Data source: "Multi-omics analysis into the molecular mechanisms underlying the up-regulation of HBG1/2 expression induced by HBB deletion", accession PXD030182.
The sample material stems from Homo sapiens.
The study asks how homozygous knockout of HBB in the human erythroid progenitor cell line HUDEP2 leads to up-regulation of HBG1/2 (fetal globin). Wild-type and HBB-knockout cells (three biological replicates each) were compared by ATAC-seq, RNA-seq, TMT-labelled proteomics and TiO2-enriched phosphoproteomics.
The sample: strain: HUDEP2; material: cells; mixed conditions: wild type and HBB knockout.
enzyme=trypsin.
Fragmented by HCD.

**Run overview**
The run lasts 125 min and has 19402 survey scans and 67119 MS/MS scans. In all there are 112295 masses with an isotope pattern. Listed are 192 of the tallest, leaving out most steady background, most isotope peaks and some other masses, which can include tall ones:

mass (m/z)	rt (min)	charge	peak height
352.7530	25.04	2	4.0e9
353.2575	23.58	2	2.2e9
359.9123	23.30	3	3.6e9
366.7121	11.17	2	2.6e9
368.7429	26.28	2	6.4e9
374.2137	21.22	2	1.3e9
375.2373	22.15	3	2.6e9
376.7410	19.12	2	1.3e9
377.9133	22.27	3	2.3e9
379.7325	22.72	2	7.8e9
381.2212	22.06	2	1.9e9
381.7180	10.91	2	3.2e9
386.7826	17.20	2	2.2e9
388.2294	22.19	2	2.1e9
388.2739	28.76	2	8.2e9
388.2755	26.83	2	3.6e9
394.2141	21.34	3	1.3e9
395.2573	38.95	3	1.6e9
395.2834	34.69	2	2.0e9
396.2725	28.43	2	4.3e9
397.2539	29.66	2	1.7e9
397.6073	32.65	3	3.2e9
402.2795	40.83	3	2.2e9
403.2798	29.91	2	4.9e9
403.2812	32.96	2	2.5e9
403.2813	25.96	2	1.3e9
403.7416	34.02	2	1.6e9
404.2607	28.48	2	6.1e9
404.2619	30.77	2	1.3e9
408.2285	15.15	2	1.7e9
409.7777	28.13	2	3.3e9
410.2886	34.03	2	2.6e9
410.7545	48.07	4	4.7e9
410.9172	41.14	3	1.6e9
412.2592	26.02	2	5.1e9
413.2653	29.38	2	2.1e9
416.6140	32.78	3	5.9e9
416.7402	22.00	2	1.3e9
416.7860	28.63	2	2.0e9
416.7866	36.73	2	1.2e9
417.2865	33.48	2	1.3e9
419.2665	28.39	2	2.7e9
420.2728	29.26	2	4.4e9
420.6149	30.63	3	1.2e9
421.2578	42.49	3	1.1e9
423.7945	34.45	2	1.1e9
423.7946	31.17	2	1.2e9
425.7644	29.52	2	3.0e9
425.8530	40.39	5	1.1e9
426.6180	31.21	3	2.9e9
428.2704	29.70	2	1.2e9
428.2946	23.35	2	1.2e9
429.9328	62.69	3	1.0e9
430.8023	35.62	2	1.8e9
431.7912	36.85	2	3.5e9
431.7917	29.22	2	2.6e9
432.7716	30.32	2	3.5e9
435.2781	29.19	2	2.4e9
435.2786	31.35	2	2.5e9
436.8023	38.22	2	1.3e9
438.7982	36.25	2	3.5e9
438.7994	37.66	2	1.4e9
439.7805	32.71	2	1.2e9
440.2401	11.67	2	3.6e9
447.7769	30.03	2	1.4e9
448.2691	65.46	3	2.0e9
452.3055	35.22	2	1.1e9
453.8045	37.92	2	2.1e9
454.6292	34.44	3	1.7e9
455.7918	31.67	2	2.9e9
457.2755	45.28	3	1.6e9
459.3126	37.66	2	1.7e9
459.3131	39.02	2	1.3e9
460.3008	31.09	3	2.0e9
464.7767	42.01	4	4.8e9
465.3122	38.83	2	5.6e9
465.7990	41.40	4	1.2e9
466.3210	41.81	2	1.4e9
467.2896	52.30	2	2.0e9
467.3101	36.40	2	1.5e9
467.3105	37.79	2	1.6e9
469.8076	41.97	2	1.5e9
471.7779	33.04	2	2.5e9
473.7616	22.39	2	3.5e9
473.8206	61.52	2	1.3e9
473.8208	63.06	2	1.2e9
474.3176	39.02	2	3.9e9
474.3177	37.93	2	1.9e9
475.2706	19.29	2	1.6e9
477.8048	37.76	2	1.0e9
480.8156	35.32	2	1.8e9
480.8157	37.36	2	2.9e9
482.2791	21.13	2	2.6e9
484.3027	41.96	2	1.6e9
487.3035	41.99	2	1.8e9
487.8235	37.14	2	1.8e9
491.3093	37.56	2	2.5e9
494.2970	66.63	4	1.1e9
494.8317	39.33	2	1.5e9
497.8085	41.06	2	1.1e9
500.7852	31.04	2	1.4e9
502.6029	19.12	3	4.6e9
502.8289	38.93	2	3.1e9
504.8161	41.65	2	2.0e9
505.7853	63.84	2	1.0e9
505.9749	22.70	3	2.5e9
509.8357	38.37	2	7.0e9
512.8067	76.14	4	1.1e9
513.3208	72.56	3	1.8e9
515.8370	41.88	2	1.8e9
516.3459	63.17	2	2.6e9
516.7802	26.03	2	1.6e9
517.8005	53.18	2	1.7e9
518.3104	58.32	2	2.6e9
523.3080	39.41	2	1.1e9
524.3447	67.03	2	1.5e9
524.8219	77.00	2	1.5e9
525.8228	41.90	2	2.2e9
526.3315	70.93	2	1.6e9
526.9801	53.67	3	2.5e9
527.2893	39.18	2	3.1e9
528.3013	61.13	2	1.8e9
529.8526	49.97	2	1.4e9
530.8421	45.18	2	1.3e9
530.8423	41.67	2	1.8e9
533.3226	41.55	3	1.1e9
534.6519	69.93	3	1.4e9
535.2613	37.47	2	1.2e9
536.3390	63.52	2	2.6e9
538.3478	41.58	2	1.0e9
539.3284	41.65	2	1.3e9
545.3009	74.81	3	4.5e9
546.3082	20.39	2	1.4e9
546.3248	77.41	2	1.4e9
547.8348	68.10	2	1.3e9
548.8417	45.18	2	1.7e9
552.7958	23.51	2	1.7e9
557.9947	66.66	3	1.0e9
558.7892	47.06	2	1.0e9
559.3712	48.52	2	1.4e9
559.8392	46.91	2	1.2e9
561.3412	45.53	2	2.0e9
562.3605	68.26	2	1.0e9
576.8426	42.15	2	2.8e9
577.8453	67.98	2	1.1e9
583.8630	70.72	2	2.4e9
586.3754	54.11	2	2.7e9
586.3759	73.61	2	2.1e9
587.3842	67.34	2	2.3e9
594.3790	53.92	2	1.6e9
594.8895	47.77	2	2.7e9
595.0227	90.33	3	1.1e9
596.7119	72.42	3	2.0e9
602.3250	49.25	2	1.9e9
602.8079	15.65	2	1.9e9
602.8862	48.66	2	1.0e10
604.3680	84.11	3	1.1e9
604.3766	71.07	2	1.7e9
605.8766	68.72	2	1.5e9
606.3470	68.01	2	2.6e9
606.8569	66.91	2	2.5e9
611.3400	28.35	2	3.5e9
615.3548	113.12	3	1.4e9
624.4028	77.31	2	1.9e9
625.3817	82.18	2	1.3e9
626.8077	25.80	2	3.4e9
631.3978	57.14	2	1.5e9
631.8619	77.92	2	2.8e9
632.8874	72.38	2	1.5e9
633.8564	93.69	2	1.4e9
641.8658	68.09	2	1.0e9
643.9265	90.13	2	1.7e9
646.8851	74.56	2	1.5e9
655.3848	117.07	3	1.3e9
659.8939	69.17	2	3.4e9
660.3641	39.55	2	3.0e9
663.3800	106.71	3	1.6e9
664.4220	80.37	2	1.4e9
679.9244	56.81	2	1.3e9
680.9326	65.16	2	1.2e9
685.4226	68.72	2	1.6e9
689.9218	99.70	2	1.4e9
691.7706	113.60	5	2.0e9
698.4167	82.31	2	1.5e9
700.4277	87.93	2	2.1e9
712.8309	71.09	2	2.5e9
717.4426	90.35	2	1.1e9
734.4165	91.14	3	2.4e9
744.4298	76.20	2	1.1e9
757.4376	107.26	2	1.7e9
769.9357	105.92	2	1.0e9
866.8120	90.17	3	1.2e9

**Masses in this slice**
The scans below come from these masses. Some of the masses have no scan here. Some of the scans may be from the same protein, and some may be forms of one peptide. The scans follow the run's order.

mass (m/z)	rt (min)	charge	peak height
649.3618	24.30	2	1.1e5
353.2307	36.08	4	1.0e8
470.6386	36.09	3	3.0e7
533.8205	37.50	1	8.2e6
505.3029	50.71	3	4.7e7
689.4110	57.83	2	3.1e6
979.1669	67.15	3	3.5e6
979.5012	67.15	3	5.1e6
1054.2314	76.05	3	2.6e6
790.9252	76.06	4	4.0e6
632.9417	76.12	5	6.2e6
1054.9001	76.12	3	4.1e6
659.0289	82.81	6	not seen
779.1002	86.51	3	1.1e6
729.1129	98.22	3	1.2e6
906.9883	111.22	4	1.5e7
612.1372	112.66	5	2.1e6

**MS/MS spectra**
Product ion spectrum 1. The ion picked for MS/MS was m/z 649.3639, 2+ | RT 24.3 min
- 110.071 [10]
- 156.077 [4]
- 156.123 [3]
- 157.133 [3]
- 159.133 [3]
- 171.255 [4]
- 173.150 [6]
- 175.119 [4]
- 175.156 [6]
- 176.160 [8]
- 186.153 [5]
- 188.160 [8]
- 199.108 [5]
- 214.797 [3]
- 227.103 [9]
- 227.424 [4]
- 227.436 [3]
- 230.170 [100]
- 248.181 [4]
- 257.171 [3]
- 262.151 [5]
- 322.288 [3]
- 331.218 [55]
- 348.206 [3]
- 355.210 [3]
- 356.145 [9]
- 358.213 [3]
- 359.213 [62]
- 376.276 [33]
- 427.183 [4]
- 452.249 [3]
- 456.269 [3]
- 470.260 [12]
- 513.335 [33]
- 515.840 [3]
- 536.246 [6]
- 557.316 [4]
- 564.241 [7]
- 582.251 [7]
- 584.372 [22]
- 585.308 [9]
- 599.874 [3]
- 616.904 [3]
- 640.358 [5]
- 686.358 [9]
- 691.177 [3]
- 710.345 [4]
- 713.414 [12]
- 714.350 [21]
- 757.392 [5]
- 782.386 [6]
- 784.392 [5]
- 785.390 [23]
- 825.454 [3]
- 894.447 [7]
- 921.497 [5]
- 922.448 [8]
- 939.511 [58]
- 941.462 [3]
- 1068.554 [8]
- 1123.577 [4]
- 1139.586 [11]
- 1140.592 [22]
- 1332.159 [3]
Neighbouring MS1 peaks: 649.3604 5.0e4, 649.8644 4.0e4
Annotation:
- Imm-H, 110.071
- int PE-28, 199.108
- int PE, 227.103
- whole tag, 230.170
- a1, 331.218
- y4-18^2, 348.206
- int PEE, 356.145
- b1, 359.213
- y1, 376.276
- int PEEA, 427.183
- b2, 456.269
- y6^2, 470.260
- y2, 513.335
- a3, 557.316
- int PEEAH, 564.241
- y3, 584.372
- b3, 585.308
- parent-18^2, 640.358
- a4, 686.358
- y4, 713.414
- b4, 714.350
- a5, 757.392
- b5, 785.390
- a6, 894.447
- y6-18, 921.497
- b6, 922.448
- y6, 939.511
Best candidate: [TMT6plex]-EPEEAHK[TMT6plex] (0.99)

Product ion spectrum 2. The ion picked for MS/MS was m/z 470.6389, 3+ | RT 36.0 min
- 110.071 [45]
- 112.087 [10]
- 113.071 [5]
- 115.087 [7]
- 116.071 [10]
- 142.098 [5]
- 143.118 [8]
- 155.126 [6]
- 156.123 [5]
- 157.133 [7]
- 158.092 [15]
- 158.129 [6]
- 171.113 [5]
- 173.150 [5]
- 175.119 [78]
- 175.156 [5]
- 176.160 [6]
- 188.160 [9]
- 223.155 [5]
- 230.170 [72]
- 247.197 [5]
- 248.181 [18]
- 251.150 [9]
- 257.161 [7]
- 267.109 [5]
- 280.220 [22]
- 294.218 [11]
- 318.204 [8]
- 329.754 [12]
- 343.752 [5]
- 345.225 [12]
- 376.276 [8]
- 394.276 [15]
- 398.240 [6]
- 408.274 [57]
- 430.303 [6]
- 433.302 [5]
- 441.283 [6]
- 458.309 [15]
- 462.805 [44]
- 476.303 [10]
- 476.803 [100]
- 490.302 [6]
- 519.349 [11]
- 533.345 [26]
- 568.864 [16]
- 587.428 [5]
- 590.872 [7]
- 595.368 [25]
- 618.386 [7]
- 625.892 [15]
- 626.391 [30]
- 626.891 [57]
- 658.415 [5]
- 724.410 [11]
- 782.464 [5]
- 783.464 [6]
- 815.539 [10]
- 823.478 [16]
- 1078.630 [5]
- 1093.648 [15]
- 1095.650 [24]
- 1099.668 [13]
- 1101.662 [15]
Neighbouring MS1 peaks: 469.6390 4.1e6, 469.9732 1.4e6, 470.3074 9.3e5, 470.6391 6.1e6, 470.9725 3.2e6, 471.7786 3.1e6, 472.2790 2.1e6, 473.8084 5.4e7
Annotation:
- Imm-H, 110.071
- Imm-R-17, 112.087
- int AV-28, 143.118
- y1-17, 158.092
- int AV, 171.113
- y1, 175.119
- int HL-28, 223.155
- whole tag, 230.170
- int HL, 251.150
- y2-17, 257.161
- int EH, 267.109
- b1^2, 294.218
- b2^2, 343.752
- y3, 345.225
- b3^2, 408.274
- y4-17, 441.283
- y4, 458.309
- b4^2, 476.803
- b5^2, 533.345
- b6^2, 568.864
- b1, 587.428
- y5, 595.368
- y6, 724.410
- b3, 815.539
- y7, 823.478
Best candidate: [TMT6plex]-K[TMT6plex]VEHLAVR (0.99)

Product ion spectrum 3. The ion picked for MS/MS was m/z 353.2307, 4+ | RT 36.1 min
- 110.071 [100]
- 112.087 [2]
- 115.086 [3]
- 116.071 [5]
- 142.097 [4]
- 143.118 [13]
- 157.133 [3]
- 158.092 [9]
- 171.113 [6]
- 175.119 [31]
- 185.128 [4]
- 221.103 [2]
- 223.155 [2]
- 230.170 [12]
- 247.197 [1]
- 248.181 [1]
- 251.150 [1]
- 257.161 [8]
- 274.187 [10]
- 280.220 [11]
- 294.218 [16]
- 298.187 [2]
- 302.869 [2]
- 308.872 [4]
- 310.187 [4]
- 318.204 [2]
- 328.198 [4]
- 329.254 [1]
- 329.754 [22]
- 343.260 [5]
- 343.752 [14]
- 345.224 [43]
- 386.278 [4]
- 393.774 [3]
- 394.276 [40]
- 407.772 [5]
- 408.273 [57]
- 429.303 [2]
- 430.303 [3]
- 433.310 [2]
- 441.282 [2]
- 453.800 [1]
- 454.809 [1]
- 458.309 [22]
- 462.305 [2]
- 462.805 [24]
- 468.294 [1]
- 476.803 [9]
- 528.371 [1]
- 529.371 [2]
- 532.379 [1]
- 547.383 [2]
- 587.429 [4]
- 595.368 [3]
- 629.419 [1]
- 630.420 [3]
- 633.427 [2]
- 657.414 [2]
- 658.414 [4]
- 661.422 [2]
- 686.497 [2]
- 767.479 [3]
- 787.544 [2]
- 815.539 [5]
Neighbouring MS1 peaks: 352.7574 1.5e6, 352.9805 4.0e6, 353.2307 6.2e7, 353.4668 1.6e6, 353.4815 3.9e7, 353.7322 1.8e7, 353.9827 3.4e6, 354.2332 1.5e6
The same neutral mass as scan 2, at another charge and at about the same time. Shared peaks include scan 2's b2^2, b3, b3^2, b4^2, y1, y3, y4 and y5.
Annotation:
- Imm-H, 110.071
- Imm-R-17, 112.087
- int AV-28, 143.118
- int LA-28, 157.133
- y1-17, 158.092
- int AV, 171.113
- y1, 175.119
- int LA, 185.128
- int HL-28, 223.155
- whole tag, 230.170
- int HL, 251.150
- y2-17, 257.161
- y2, 274.187
- b1^2, 294.218
- y5^2, 298.187
- b4^3, 318.204
- y3-17, 328.198
- b2^2, 343.752
- y3, 345.224
- b3^2, 408.273
- y4-17, 441.282
- y4, 458.309
- b4-17^2, 468.294
- b4^2, 476.803
- b1, 587.429
- y5, 595.368
- b2, 686.497
- a3, 787.544
- b3, 815.539
Best candidate: [TMT6plex]-K[TMT6plex]VEHLAVR (0.99)

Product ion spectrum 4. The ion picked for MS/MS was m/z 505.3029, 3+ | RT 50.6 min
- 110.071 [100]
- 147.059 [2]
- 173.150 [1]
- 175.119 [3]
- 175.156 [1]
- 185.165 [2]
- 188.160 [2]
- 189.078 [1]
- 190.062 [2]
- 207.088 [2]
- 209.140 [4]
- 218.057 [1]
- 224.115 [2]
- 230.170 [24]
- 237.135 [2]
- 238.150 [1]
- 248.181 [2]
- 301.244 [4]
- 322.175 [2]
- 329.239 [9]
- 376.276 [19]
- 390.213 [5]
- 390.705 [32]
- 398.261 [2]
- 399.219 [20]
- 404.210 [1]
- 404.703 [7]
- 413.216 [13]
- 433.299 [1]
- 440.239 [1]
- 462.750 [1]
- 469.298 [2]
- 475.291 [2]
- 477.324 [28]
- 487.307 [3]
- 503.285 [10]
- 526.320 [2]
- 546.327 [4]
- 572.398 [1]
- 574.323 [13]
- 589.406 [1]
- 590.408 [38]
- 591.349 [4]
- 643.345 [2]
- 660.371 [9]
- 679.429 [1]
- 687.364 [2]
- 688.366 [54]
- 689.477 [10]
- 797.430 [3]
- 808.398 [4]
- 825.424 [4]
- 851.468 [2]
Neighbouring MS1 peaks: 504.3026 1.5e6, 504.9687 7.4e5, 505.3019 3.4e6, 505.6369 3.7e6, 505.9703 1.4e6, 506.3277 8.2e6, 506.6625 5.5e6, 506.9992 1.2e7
Annotation:
- Imm-H, 110.071
- int HV-28, 209.140
- whole tag, 230.170
- int HV, 237.135
- a1, 301.244
- b1, 329.239
- y1, 376.276
- b5-18^2, 404.210
- b5-17^2, 404.703
- b5^2, 413.216
- b6^2, 462.750
- a2, 475.291
- y2, 477.324
- b2, 503.285
- a3, 546.327
- y3-18, 572.398
- b3, 574.323
- y3, 590.408
- a4, 660.371
- b4, 688.366
- y4, 689.477
- a5, 797.430
- b5-17, 808.398
- b5, 825.424
Best candidate: [+229.1629]-VC[+71.0371]ANHVITK[+229.1629] (0.90)

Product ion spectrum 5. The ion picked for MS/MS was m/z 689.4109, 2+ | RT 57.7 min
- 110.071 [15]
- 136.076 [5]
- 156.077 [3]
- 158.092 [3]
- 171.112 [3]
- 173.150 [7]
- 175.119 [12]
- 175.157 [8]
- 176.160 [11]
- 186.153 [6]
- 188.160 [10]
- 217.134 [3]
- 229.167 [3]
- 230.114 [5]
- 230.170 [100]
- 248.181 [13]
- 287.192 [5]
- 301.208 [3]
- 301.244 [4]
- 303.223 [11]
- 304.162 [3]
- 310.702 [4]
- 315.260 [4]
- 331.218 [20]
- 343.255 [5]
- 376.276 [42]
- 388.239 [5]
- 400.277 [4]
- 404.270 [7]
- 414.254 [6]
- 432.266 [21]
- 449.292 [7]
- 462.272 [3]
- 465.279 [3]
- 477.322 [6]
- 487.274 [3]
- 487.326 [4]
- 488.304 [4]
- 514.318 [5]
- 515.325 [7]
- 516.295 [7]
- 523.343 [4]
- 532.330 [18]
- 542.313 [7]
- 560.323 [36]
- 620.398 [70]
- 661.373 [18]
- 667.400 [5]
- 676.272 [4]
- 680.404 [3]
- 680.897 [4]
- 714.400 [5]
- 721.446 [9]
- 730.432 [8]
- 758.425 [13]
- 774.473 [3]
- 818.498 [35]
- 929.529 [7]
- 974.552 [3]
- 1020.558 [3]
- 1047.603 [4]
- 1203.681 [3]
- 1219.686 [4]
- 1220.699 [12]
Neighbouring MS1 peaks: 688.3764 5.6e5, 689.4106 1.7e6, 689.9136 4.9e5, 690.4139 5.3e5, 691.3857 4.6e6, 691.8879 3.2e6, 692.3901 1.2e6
Annotation:
- int TQ, 230.114
- whole tag, 230.170
- a1, 303.223
- b1, 331.218
- y1, 376.276
- a2, 404.270
- b2-18, 414.254
- b2, 432.266
- y2, 523.343
- a3, 532.330
- b3-18, 542.313
- b3, 560.323
- y3, 620.398
- parent-18^2, 680.404
- parent-17^2, 680.897
- y4, 721.446
- a5, 730.432
- b5, 758.425
- y5, 818.498
- y6-17, 929.529
- y7, 1047.603
Best candidate: [TMT6plex]-TTQPTPFK[TMT6plex] (0.99)

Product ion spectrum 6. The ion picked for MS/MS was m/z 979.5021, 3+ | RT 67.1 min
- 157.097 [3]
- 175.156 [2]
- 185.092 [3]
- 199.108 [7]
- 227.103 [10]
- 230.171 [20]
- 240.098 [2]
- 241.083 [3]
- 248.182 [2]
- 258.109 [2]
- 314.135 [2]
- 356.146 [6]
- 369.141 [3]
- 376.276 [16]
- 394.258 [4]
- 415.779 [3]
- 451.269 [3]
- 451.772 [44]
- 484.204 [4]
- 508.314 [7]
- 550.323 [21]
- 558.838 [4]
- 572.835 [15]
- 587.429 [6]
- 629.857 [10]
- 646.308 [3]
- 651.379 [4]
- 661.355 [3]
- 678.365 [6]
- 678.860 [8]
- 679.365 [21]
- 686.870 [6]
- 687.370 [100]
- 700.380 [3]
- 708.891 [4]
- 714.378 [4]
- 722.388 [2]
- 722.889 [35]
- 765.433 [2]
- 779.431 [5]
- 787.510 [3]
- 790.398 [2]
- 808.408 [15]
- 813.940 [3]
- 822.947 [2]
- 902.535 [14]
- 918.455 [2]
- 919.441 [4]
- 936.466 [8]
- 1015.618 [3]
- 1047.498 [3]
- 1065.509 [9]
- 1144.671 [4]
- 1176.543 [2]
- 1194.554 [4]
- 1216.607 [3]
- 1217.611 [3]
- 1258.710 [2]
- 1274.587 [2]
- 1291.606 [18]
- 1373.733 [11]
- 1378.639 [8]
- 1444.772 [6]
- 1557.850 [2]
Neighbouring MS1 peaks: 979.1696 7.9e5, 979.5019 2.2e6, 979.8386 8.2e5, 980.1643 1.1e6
Annotation:
- int SP-28, 157.097
- int SP, 185.092
- int PE-28, 199.108
- int PE, 227.103
- whole tag, 230.171
- int EQ-18, 240.098
- int EQ, 258.109
- int SPE, 314.135
- int PEE, 356.146
- y1, 376.276
- b3^2, 394.258
- b4^2, 451.772
- int PEEQ, 484.204
- b5^2, 508.314
- y2, 550.323
- b6^2, 572.835
- b1, 587.429
- b7^2, 629.857
- y8^2, 646.308
- y3-18, 661.355
- b8-18^2, 678.365
- b8-17^2, 678.860
- y3, 679.365
- b8^2, 687.370
- b9-17^2, 714.378
- b9^2, 722.889
- b10^2, 779.431
- b3, 787.510
- y4-18, 790.398
- y4, 808.408
- b11-18^2, 813.940
- b11^2, 822.947
- b4, 902.535
- y5-18, 918.455
- y5-17, 919.441
- y5, 936.466
- b5, 1015.618
- y6-18, 1047.498
- y6, 1065.509
- b6, 1144.671
- y7-18, 1176.543
- y7, 1194.554
- b7, 1258.710
- y8-17, 1274.587
- y8, 1291.606
- b8, 1373.733
- y9, 1378.639
- b9, 1444.772
- b10, 1557.850
Best candidate: [+229.1629]-K[+229.1629]AEDIENDALSPEEQEEC[+71.0371]K[+229.1629] with an M+1 precursor (0.90)

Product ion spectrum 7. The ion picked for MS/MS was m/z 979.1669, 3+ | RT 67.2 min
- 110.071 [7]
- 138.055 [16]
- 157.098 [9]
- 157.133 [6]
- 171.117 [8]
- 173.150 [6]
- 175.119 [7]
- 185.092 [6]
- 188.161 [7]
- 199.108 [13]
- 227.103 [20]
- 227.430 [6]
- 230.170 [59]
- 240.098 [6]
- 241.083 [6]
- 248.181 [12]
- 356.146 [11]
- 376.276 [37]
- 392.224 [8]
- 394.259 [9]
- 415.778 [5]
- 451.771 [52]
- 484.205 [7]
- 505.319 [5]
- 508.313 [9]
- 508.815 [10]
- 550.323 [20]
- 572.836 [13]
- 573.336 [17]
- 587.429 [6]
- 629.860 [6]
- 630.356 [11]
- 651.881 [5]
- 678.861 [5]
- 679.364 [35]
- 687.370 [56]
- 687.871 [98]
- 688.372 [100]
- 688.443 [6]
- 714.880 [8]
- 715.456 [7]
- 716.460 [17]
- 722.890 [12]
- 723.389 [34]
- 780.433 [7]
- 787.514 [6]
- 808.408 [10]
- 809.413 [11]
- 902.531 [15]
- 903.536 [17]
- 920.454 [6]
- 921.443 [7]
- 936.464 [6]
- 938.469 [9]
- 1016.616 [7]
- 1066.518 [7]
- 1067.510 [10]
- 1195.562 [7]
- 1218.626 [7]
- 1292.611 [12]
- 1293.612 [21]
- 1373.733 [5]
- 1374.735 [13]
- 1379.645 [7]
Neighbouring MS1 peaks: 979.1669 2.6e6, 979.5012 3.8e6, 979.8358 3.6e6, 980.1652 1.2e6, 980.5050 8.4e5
Annotation:
- whole tag, 230.170
- int PEE, 356.146
- y1, 376.276
- b3^2, 394.259
- b4^2, 451.771
- int PEEQ, 484.205
- b5^2, 508.313
- b5^2 M+1, 508.815
- y2, 550.323
- b6^2, 572.836
- b6^2 M+1, 573.336
- b1, 587.429
- b7^2, 629.860
- b8-17^2, 678.861
- y3, 679.364
- b8^2, 687.370
- b9^2, 722.890
- b3, 787.514
- y4, 808.408
- b4, 902.531
- b4 M+1, 903.536
- y5, 936.464
- b8, 1373.733
Best candidate: [+229.1629]-K[+229.1629]AEDIENDALSPEEQEEC[+71.0371]K[+229.1629] (0.90)

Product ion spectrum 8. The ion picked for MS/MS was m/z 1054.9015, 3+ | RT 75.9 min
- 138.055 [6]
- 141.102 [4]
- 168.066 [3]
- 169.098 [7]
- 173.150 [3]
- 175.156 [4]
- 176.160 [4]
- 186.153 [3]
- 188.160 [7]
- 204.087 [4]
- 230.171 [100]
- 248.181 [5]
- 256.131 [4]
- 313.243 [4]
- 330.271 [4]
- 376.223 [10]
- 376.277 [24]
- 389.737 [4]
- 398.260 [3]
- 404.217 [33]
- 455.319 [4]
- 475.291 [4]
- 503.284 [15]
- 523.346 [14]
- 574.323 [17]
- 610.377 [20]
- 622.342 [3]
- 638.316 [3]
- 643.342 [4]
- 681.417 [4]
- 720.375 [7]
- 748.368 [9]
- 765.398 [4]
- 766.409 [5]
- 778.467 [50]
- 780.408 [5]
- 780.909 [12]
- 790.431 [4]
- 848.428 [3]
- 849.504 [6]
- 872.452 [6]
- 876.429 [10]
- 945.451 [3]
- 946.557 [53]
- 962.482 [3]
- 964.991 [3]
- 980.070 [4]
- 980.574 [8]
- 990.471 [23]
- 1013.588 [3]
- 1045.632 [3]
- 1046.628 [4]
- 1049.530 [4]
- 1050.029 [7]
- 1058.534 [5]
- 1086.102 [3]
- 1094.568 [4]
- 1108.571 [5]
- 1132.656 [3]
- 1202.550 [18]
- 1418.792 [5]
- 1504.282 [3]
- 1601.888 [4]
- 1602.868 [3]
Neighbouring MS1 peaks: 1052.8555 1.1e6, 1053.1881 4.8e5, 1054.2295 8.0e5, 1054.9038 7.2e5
Annotation:
- int PA-28, 141.102
- int PA, 169.098
- whole tag, 230.171
- int PAS, 256.131
- a1, 376.223
- y1, 376.277
- y5^2, 389.737
- b1, 404.217
- int K[+229.1629]P, 455.319
- a2, 475.291
- b2, 503.284
- y2, 523.346
- b3, 574.323
- y3, 610.377
- y4, 681.417
- a4, 720.375
- b4, 748.368
- y5, 778.467
- b9^2, 780.408
- b9^2 M+1, 780.909
- a5, 848.428
- y6, 849.504
- b11^2, 872.452
- b5, 876.429
- y7, 946.557
- a6, 962.482
- y15^2, 980.070
- y15^2 M+1, 980.574
- b6, 990.471
- y8, 1045.632
- y8 M+1, 1046.628
- b15-18^2, 1049.530
- b15-17^2, 1050.029
- b15^2, 1058.534
- y17^2, 1086.102
- y9, 1132.656
- b8, 1202.550
- y14, 1601.888
Best candidate: [+229.1629]-C[+71.0371]VAC[+71.0371]QNPDK[+229.1629]PSPSTSVPAPASFK[+229.1629] with an M+2 precursor (0.90)

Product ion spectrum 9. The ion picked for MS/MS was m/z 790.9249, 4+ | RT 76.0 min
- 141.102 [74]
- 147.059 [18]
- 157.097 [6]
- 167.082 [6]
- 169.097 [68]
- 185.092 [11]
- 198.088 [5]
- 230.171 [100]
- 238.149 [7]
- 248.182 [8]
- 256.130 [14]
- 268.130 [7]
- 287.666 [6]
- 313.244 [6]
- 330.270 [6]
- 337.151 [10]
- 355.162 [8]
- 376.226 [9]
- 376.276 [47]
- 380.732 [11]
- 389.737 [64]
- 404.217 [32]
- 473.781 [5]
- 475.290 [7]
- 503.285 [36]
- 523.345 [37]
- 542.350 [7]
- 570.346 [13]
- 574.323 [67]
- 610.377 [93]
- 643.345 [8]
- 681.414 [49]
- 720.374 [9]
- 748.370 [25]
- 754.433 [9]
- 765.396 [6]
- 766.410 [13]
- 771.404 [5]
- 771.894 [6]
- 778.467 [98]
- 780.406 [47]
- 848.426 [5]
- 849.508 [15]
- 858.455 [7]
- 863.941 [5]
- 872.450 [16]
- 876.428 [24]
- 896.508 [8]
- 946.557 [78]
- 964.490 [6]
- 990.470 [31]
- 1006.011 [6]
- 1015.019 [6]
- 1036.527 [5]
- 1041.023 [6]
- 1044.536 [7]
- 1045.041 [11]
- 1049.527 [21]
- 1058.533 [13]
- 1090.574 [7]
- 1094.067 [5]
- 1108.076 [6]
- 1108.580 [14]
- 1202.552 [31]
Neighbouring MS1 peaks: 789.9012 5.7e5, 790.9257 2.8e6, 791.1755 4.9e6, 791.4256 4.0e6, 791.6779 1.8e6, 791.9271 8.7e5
Annotation:
- int PA-28, 141.102
- int PS-28, 157.097
- int PS-18, 167.082
- int PA, 169.097
- int PS, 185.092
- whole tag, 230.171
- int PAS, 256.130
- a1, 376.226
- y1, 376.276
- y5-18^2, 380.732
- y5^2, 389.737
- b1, 404.217
- y7^2, 473.781
- a2, 475.290
- b2, 503.285
- y2, 523.345
- int K[+229.1629]PS, 542.350
- int PDK[+229.1629], 570.346
- b3, 574.323
- y3, 610.377
- y4, 681.414
- a4, 720.374
- b4, 748.370
- int PDK[+229.1629]PS, 754.433
- b9-18^2, 771.404
- b9-17^2, 771.894
- y5, 778.467
- b9^2, 780.406
- y6, 849.508
- b11-17^2, 863.941
- b11^2, 872.450
- b5, 876.428
- y7, 946.557
- b13^2, 964.490
- b6, 990.470
- b14-18^2, 1006.011
- b14^2, 1015.019
- b15-18^2, 1049.527
- b15^2, 1058.533
- b16^2, 1108.076
- b16^2 M+1, 1108.580
- b8, 1202.552
Best candidate: [+229.1629]-C[+71.0371]VAC[+71.0371]QNPDK[+229.1629]PSPSTSVPAPASFK[+229.1629] (0.90)

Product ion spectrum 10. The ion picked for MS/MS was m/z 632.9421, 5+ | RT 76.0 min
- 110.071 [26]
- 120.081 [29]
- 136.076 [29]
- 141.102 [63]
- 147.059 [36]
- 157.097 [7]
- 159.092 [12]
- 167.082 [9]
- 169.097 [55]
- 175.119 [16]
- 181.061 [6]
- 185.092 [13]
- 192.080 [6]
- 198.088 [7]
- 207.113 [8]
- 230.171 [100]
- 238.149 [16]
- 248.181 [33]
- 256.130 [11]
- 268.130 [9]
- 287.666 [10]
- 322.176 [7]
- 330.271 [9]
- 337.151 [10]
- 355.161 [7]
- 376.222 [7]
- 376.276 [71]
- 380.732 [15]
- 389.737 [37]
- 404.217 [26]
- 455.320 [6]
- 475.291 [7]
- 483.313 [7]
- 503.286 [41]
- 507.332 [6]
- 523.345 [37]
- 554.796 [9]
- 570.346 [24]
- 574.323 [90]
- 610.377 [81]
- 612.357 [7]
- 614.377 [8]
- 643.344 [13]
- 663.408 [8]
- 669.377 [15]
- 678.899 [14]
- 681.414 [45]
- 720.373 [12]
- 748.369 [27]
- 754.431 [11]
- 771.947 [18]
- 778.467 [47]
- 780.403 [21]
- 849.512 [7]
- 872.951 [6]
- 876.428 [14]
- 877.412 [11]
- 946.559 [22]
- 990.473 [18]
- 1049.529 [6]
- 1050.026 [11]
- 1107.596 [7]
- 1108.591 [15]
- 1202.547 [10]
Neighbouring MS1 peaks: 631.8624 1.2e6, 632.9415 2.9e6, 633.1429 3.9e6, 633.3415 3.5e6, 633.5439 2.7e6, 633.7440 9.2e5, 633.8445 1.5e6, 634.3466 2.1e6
The same neutral mass as scan 9, in a different charge state and at about the same time. Shared peaks include scan 9's y1, y2, y3, y4, y5, y5^2, y6 and y7.
Annotation:
- Imm-F, 120.081
- int PA-28, 141.102
- int PS-28, 157.097
- int PS-18, 167.082
- int PA, 169.097
- int PS, 185.092
- whole tag, 230.171
- int PAS, 256.130
- a1, 376.222
- y1, 376.276
- y5-18^2, 380.732
- y5^2, 389.737
- b1, 404.217
- int K[+229.1629]P, 455.320
- a2, 475.291
- b2, 503.286
- y2, 523.345
- int PDK[+229.1629], 570.346
- b3, 574.323
- y3, 610.377
- y4-18, 663.408
- y4, 681.414
- a4, 720.373
- b4, 748.369
- int PDK[+229.1629]PS, 754.431
- y5, 778.467
- b9^2, 780.403
- y6, 849.512
- b5, 876.428
- y7, 946.559
- b6, 990.473
- b15-18^2, 1049.529
- b15-17^2, 1050.026
- b8, 1202.547
Best candidate: [+229.1629]-C[+71.0371]VAC[+71.0371]QNPDK[+229.1629]PSPSTSVPAPASFK[+229.1629] (0.90)

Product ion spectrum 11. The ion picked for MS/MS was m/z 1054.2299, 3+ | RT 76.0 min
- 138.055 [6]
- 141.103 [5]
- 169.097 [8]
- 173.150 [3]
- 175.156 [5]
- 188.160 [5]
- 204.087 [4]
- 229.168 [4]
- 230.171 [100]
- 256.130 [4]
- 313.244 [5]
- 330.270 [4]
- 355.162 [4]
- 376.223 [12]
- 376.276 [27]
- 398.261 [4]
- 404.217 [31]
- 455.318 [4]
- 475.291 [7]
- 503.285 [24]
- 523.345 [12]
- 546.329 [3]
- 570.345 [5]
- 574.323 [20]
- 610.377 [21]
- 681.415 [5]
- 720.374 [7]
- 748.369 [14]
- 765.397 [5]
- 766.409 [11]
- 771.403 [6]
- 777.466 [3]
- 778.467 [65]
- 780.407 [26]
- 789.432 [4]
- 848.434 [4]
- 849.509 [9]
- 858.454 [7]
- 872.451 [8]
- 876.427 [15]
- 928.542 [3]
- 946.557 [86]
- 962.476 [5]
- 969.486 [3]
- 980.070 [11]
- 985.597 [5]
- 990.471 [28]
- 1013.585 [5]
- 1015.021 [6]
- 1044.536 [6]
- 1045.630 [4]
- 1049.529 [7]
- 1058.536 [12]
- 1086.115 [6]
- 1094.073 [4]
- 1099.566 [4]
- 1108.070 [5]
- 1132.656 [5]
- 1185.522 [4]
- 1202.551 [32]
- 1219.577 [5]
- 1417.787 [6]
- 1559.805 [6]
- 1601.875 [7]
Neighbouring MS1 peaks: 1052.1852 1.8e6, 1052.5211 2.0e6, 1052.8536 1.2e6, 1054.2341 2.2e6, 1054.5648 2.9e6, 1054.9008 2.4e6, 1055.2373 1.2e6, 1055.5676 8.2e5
Same neutral mass as scan 9, in a different charge state and at about the same time. Recurring here: scan 9's b16^2, y1, y2, y3, y4, y5, y6 and y7.
Annotation:
- int PA-28, 141.103
- int PA, 169.097
- whole tag, 230.171
- int PAS, 256.130
- a1, 376.223
- y1, 376.276
- b1, 404.217
- int K[+229.1629]P, 455.318
- a2, 475.291
- b2, 503.285
- y2, 523.345
- a3, 546.329
- int PDK[+229.1629], 570.345
- b3, 574.323
- y3, 610.377
- y4, 681.415
- a4, 720.374
- b4, 748.369
- b9-18^2, 771.403
- y5, 778.467
- b9^2, 780.407
- a5, 848.434
- y6, 849.509
- b11^2, 872.451
- b5, 876.427
- y7-18, 928.542
- y7, 946.557
- a6, 962.476
- y15^2, 980.070
- b6, 990.471
- b14^2, 1015.021
- y8, 1045.630
- b15-18^2, 1049.529
- b15^2, 1058.536
- y17^2, 1086.115
- b16^2, 1108.070
- y9, 1132.656
- b8-17, 1185.522
- b8, 1202.551
- y12, 1417.787
- b9, 1559.805
- y14, 1601.875
Best candidate: [+229.1629]-C[+71.0371]VAC[+71.0371]QNPDK[+229.1629]PSPSTSVPAPASFK[+229.1629] (0.90)

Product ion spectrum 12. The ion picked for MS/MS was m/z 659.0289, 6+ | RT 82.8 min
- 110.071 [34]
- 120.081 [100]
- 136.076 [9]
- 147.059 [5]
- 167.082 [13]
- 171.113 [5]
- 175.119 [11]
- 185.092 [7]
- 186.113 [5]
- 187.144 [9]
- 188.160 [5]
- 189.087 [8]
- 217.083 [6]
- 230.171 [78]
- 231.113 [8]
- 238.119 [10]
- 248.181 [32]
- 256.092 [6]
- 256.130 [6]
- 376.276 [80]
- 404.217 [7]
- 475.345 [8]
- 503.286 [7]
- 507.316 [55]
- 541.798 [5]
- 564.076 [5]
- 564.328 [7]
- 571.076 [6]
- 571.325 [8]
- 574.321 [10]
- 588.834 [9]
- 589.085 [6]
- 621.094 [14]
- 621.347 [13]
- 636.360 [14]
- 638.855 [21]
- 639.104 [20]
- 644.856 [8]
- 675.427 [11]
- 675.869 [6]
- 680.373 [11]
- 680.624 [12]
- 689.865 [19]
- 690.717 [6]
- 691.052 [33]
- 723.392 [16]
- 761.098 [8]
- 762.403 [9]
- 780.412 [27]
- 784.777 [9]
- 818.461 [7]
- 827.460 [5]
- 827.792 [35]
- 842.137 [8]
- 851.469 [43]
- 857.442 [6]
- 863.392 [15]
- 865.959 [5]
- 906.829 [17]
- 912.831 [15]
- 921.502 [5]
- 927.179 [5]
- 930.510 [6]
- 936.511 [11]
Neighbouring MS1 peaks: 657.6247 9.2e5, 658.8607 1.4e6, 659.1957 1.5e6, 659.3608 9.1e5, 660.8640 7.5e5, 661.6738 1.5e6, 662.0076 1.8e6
Annotation:
- Imm-H, 110.071
- Imm-F, 120.081
- int PS-18, 167.082
- int VA, 171.113
- int PS, 185.092
- int SE-28, 189.087
- int SE, 217.083
- whole tag, 230.171
- int APS-18, 238.119
- int APS, 256.130
- y1, 376.276
- b1, 404.217
- b2, 503.286
- y2, 507.316
- b3, 574.321
- y3, 636.360
- b8^2, 689.865
- b12^3, 691.052
- y4, 723.392
- b14^3, 761.098
- y5-18, 762.403
- y5, 780.412
- b15^3, 784.777
- b16^3, 827.792
- b17^3, 851.469
- b11^2, 857.442
- b5, 863.392
- b19^3, 912.831
- b20^3, 936.511
Best candidate: [+229.1629]-C[+71.0371]VAC[+71.0371]DASK[+229.1629]PTHK[+229.1629]PIAEAPSAFTLGSEMK[+229.1629] with an M+1 precursor (0.90)

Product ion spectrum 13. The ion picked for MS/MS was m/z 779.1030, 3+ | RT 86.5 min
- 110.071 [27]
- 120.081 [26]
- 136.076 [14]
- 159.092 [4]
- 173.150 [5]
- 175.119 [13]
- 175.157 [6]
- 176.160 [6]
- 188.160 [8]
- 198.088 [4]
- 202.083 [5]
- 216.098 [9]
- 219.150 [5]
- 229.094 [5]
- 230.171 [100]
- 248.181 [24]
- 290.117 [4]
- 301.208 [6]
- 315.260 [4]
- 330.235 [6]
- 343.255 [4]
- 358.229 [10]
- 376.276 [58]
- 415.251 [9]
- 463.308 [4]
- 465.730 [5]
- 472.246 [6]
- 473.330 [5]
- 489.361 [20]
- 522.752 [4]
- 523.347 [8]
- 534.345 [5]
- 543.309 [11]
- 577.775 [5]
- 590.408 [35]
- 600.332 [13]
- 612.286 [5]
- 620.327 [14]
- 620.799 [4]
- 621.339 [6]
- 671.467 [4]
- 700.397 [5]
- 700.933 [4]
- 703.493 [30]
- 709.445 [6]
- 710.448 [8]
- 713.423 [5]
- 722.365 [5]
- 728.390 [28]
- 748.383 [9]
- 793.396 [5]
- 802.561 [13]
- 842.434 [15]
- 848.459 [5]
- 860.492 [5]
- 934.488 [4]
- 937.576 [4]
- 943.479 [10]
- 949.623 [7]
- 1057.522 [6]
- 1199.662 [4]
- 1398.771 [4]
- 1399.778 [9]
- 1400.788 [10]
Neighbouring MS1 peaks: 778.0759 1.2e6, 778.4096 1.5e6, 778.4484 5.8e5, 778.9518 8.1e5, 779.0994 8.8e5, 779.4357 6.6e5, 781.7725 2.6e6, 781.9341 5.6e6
Annotation:
- Imm-F, 120.081
- int NT-18, 198.088
- int NS, 202.083
- int NT, 216.098
- int NN, 229.094
- whole tag, 230.171
- b1, 301.208
- y1, 376.276
- b2, 415.251
- y2, 489.361
- b3, 543.309
- y3, 590.408
- b4, 600.332
- a5, 700.397
- y4, 703.493
- b5, 728.390
- y5, 802.561
- b6, 842.434
- b7, 943.479
- y6, 949.623
- b8, 1057.522
Best candidate: [TMT6plex]-ANQGQNTNNSQFVITLK[TMT6plex] (0.90)

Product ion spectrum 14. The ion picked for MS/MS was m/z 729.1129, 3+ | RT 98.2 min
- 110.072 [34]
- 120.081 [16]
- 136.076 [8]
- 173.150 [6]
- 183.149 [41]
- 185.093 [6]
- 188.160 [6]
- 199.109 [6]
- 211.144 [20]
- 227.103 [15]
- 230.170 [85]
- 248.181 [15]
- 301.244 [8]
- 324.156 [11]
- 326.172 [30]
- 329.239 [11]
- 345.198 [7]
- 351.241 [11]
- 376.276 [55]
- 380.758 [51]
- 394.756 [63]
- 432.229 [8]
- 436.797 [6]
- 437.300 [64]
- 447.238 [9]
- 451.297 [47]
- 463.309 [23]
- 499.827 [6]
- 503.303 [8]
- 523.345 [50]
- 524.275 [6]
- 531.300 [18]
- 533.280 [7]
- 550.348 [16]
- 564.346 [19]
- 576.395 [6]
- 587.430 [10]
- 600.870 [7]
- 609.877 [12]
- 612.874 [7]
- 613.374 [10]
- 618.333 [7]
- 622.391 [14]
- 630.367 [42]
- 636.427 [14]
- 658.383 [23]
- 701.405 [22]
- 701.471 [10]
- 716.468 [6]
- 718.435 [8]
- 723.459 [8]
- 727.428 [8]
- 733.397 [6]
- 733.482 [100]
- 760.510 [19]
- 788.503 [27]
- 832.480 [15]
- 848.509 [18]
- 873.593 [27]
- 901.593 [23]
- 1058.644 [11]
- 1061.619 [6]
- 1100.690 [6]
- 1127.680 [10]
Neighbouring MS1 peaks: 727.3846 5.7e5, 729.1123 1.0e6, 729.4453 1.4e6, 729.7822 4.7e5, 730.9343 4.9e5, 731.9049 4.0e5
Annotation:
- Imm-F, 120.081
- int IP-28, 183.149
- int PE-28, 199.109
- int IP, 211.144
- int PE, 227.103
- whole tag, 230.170
- int PEP, 324.156
- int PID, 326.172
- b2^2, 351.241
- y1, 376.276
- b3^2, 394.756
- b4^2, 451.297
- b5^2, 499.827
- y2, 523.345
- b6^2, 564.346
- b1, 587.430
- b7^2, 612.874
- b7^2 M+1, 613.374
- y3, 636.427
- b2, 701.471
- y4, 733.482
- a3, 760.510
- b3, 788.503
- y5, 848.509
- a4, 873.593
- b4, 901.593
- y7, 1058.644
- b6, 1127.680
Best candidate: [TMT6plex]-K[TMT6plex]NSIPEPIDPLFK[TMT6plex] (0.99)

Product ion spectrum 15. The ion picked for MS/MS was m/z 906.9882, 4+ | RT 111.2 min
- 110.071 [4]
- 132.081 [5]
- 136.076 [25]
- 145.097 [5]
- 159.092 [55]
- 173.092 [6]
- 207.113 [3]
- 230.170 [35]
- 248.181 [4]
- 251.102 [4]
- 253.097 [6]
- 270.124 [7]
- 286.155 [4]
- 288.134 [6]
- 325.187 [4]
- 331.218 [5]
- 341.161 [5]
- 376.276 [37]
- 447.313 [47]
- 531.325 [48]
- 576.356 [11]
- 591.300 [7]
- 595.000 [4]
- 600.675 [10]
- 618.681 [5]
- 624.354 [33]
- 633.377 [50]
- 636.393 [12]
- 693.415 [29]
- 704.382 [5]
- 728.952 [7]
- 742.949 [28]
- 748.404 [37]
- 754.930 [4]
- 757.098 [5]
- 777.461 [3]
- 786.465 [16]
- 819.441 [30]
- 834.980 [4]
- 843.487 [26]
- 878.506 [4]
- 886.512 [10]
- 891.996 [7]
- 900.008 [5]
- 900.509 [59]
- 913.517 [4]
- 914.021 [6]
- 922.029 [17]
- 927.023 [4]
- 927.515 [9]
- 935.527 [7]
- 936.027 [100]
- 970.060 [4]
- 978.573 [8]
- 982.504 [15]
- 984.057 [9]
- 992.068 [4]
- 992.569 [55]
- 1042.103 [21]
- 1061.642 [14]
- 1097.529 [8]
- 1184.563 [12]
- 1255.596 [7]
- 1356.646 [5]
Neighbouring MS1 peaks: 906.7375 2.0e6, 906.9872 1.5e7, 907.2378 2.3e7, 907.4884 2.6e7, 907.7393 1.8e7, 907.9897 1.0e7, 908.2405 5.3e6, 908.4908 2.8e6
Annotation:
- Imm-Y, 136.076
- int TA-28, 145.097
- Imm-W, 159.092
- int TA, 173.092
- whole tag, 230.170
- int WT-18, 270.124
- int VW, 286.155
- int WT, 288.134
- int PLN, 325.187
- b1, 331.218
- y1, 376.276
- y2, 447.313
- b5^2, 531.325
- y3, 576.356
- b3, 591.300
- y4, 633.377
- b7^2, 636.393
- b8^2, 693.415
- b4, 704.382
- b9^2, 742.949
- y5, 748.404
- b10-18^2, 777.461
- b10^2, 786.465
- y6, 819.441
- b11-17^2, 834.980
- b11^2, 843.487
- b12-17^2, 891.996
- b12^2, 900.509
- b13-18^2, 927.023
- b13-17^2, 927.515
- b13^2, 936.027
- y7, 982.504
- b14-17^2, 984.057
- b14^2, 992.569
- b15^2, 1042.103
- b5, 1061.642
- y8, 1097.529
- y9, 1184.563
- y10, 1255.596
- y11, 1356.646
Best candidate: [TMT6plex]-TMELK[TMT6plex]PLNVSNNALVWTASDYADGEAK[TMT6plex] (0.99)

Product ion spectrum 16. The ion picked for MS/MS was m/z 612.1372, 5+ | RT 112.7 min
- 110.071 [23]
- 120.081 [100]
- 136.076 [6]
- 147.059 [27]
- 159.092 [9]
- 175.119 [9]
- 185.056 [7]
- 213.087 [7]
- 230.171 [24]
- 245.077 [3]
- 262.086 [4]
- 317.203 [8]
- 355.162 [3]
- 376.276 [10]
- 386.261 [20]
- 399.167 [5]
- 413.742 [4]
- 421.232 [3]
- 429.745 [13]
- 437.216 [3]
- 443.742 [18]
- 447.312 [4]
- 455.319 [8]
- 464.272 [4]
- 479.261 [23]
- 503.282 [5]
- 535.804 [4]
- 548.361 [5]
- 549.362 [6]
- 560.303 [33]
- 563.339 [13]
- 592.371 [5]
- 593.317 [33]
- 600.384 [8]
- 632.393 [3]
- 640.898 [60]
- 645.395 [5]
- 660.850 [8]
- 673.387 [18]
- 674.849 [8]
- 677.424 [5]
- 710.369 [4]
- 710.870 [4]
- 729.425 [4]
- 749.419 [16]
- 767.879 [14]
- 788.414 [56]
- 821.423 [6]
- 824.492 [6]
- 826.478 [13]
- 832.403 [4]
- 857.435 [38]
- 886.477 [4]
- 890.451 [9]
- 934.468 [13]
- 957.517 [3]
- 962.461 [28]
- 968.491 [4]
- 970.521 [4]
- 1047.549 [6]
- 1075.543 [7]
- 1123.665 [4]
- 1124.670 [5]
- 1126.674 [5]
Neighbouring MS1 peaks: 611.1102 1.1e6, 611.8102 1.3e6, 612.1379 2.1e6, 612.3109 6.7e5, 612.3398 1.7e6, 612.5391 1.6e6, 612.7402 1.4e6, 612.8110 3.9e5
Annotation:
- Imm-H, 110.071
- Imm-F, 120.081
- Imm-Y, 136.076
- Imm-W, 159.092
- y1, 175.119
- whole tag, 230.171
- int DE, 245.077
- b1, 317.203
- int PEQ, 355.162
- y7^2, 413.742
- int HALD, 437.216
- b5^2, 443.742
- int PK[TMT6plex], 455.319
- b2, 464.272
- b6^2, 479.261
- b7^2, 535.804
- b3, 563.339
- y8^2, 592.371
- b8^2, 593.317
- y5, 600.384
- y9^2, 640.898
- b9^2, 674.849
- b10^2, 710.369
- b10^2 M+1, 710.870
- y6, 729.425
- b4, 749.419
- b11^2, 767.879
- y7, 826.478
- b12^2, 832.403
- b5, 886.477
- b6, 957.517
Best candidate: [TMT6plex]-SFVWHALDYADELPK[TMT6plex]PEQLAIR (0.99)

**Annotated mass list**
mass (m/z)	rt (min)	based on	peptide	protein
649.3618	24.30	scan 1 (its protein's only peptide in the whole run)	[TMT6plex]-EPEEAHK[TMT6plex]	NOL9 (rests on one peptide)
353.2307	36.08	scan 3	[TMT6plex]-K[TMT6plex]VEHLAVR	RANBP2 (or a close relative)
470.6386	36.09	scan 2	[TMT6plex]-K[TMT6plex]VEHLAVR	RANBP2 (or a close relative)
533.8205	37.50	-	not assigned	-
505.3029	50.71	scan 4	[+229.1629]-VC[+71.0371]ANHVITK[+229.1629]	RANBP2
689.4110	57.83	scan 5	[TMT6plex]-TTQPTPFK[TMT6plex]	RANBP2
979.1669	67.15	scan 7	[+229.1629]-K[+229.1629]AEDIENDALSPEEQEEC[+71.0371]K[+229.1629]	RANBP2
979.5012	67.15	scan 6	[+229.1629]-K[+229.1629]AEDIENDALSPEEQEEC[+71.0371]K[+229.1629] with an M+1 precursor	RANBP2
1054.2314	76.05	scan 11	[+229.1629]-C[+71.0371]VAC[+71.0371]QNPDK[+229.1629]PSPSTSVPAPASFK[+229.1629]	RANBP2
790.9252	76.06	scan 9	[+229.1629]-C[+71.0371]VAC[+71.0371]QNPDK[+229.1629]PSPSTSVPAPASFK[+229.1629]	RANBP2
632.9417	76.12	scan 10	[+229.1629]-C[+71.0371]VAC[+71.0371]QNPDK[+229.1629]PSPSTSVPAPASFK[+229.1629]	RANBP2
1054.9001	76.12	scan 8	[+229.1629]-C[+71.0371]VAC[+71.0371]QNPDK[+229.1629]PSPSTSVPAPASFK[+229.1629] with an M+2 precursor	RANBP2
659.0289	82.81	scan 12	[+229.1629]-C[+71.0371]VAC[+71.0371]DASK[+229.1629]PTHK[+229.1629]PIAEAPSAFTLGSEMK[+229.1629] with an M+1 precursor	RANBP2
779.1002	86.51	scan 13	[TMT6plex]-ANQGQNTNNSQFVITLK[TMT6plex]	RANBP2
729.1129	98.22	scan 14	[TMT6plex]-K[TMT6plex]NSIPEPIDPLFK[TMT6plex]	RANBP2 (or a close relative)
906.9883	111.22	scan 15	[TMT6plex]-TMELK[TMT6plex]PLNVSNNALVWTASDYADGEAK[TMT6plex]	RANBP2
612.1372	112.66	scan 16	[TMT6plex]-SFVWHALDYADELPK[TMT6plex]PEQLAIR	RANBP2

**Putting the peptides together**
- Scans 2, 3, 4, 5, 6, 7, 8, 9, 10, 11, 12, 13, 14, 15 and 16: 10 peptides of E3 SUMO-protein ligase RanBP2 (RANBP2, P49792). These scans cover residues 619-631, 690-708, 1025-1032, 1263-1284, 1563-1585, 1801-1828, 2415-2422, 2981-3016 and 3161-3177 of its 3224 residues. 2 of the peptides could also come from a close relative.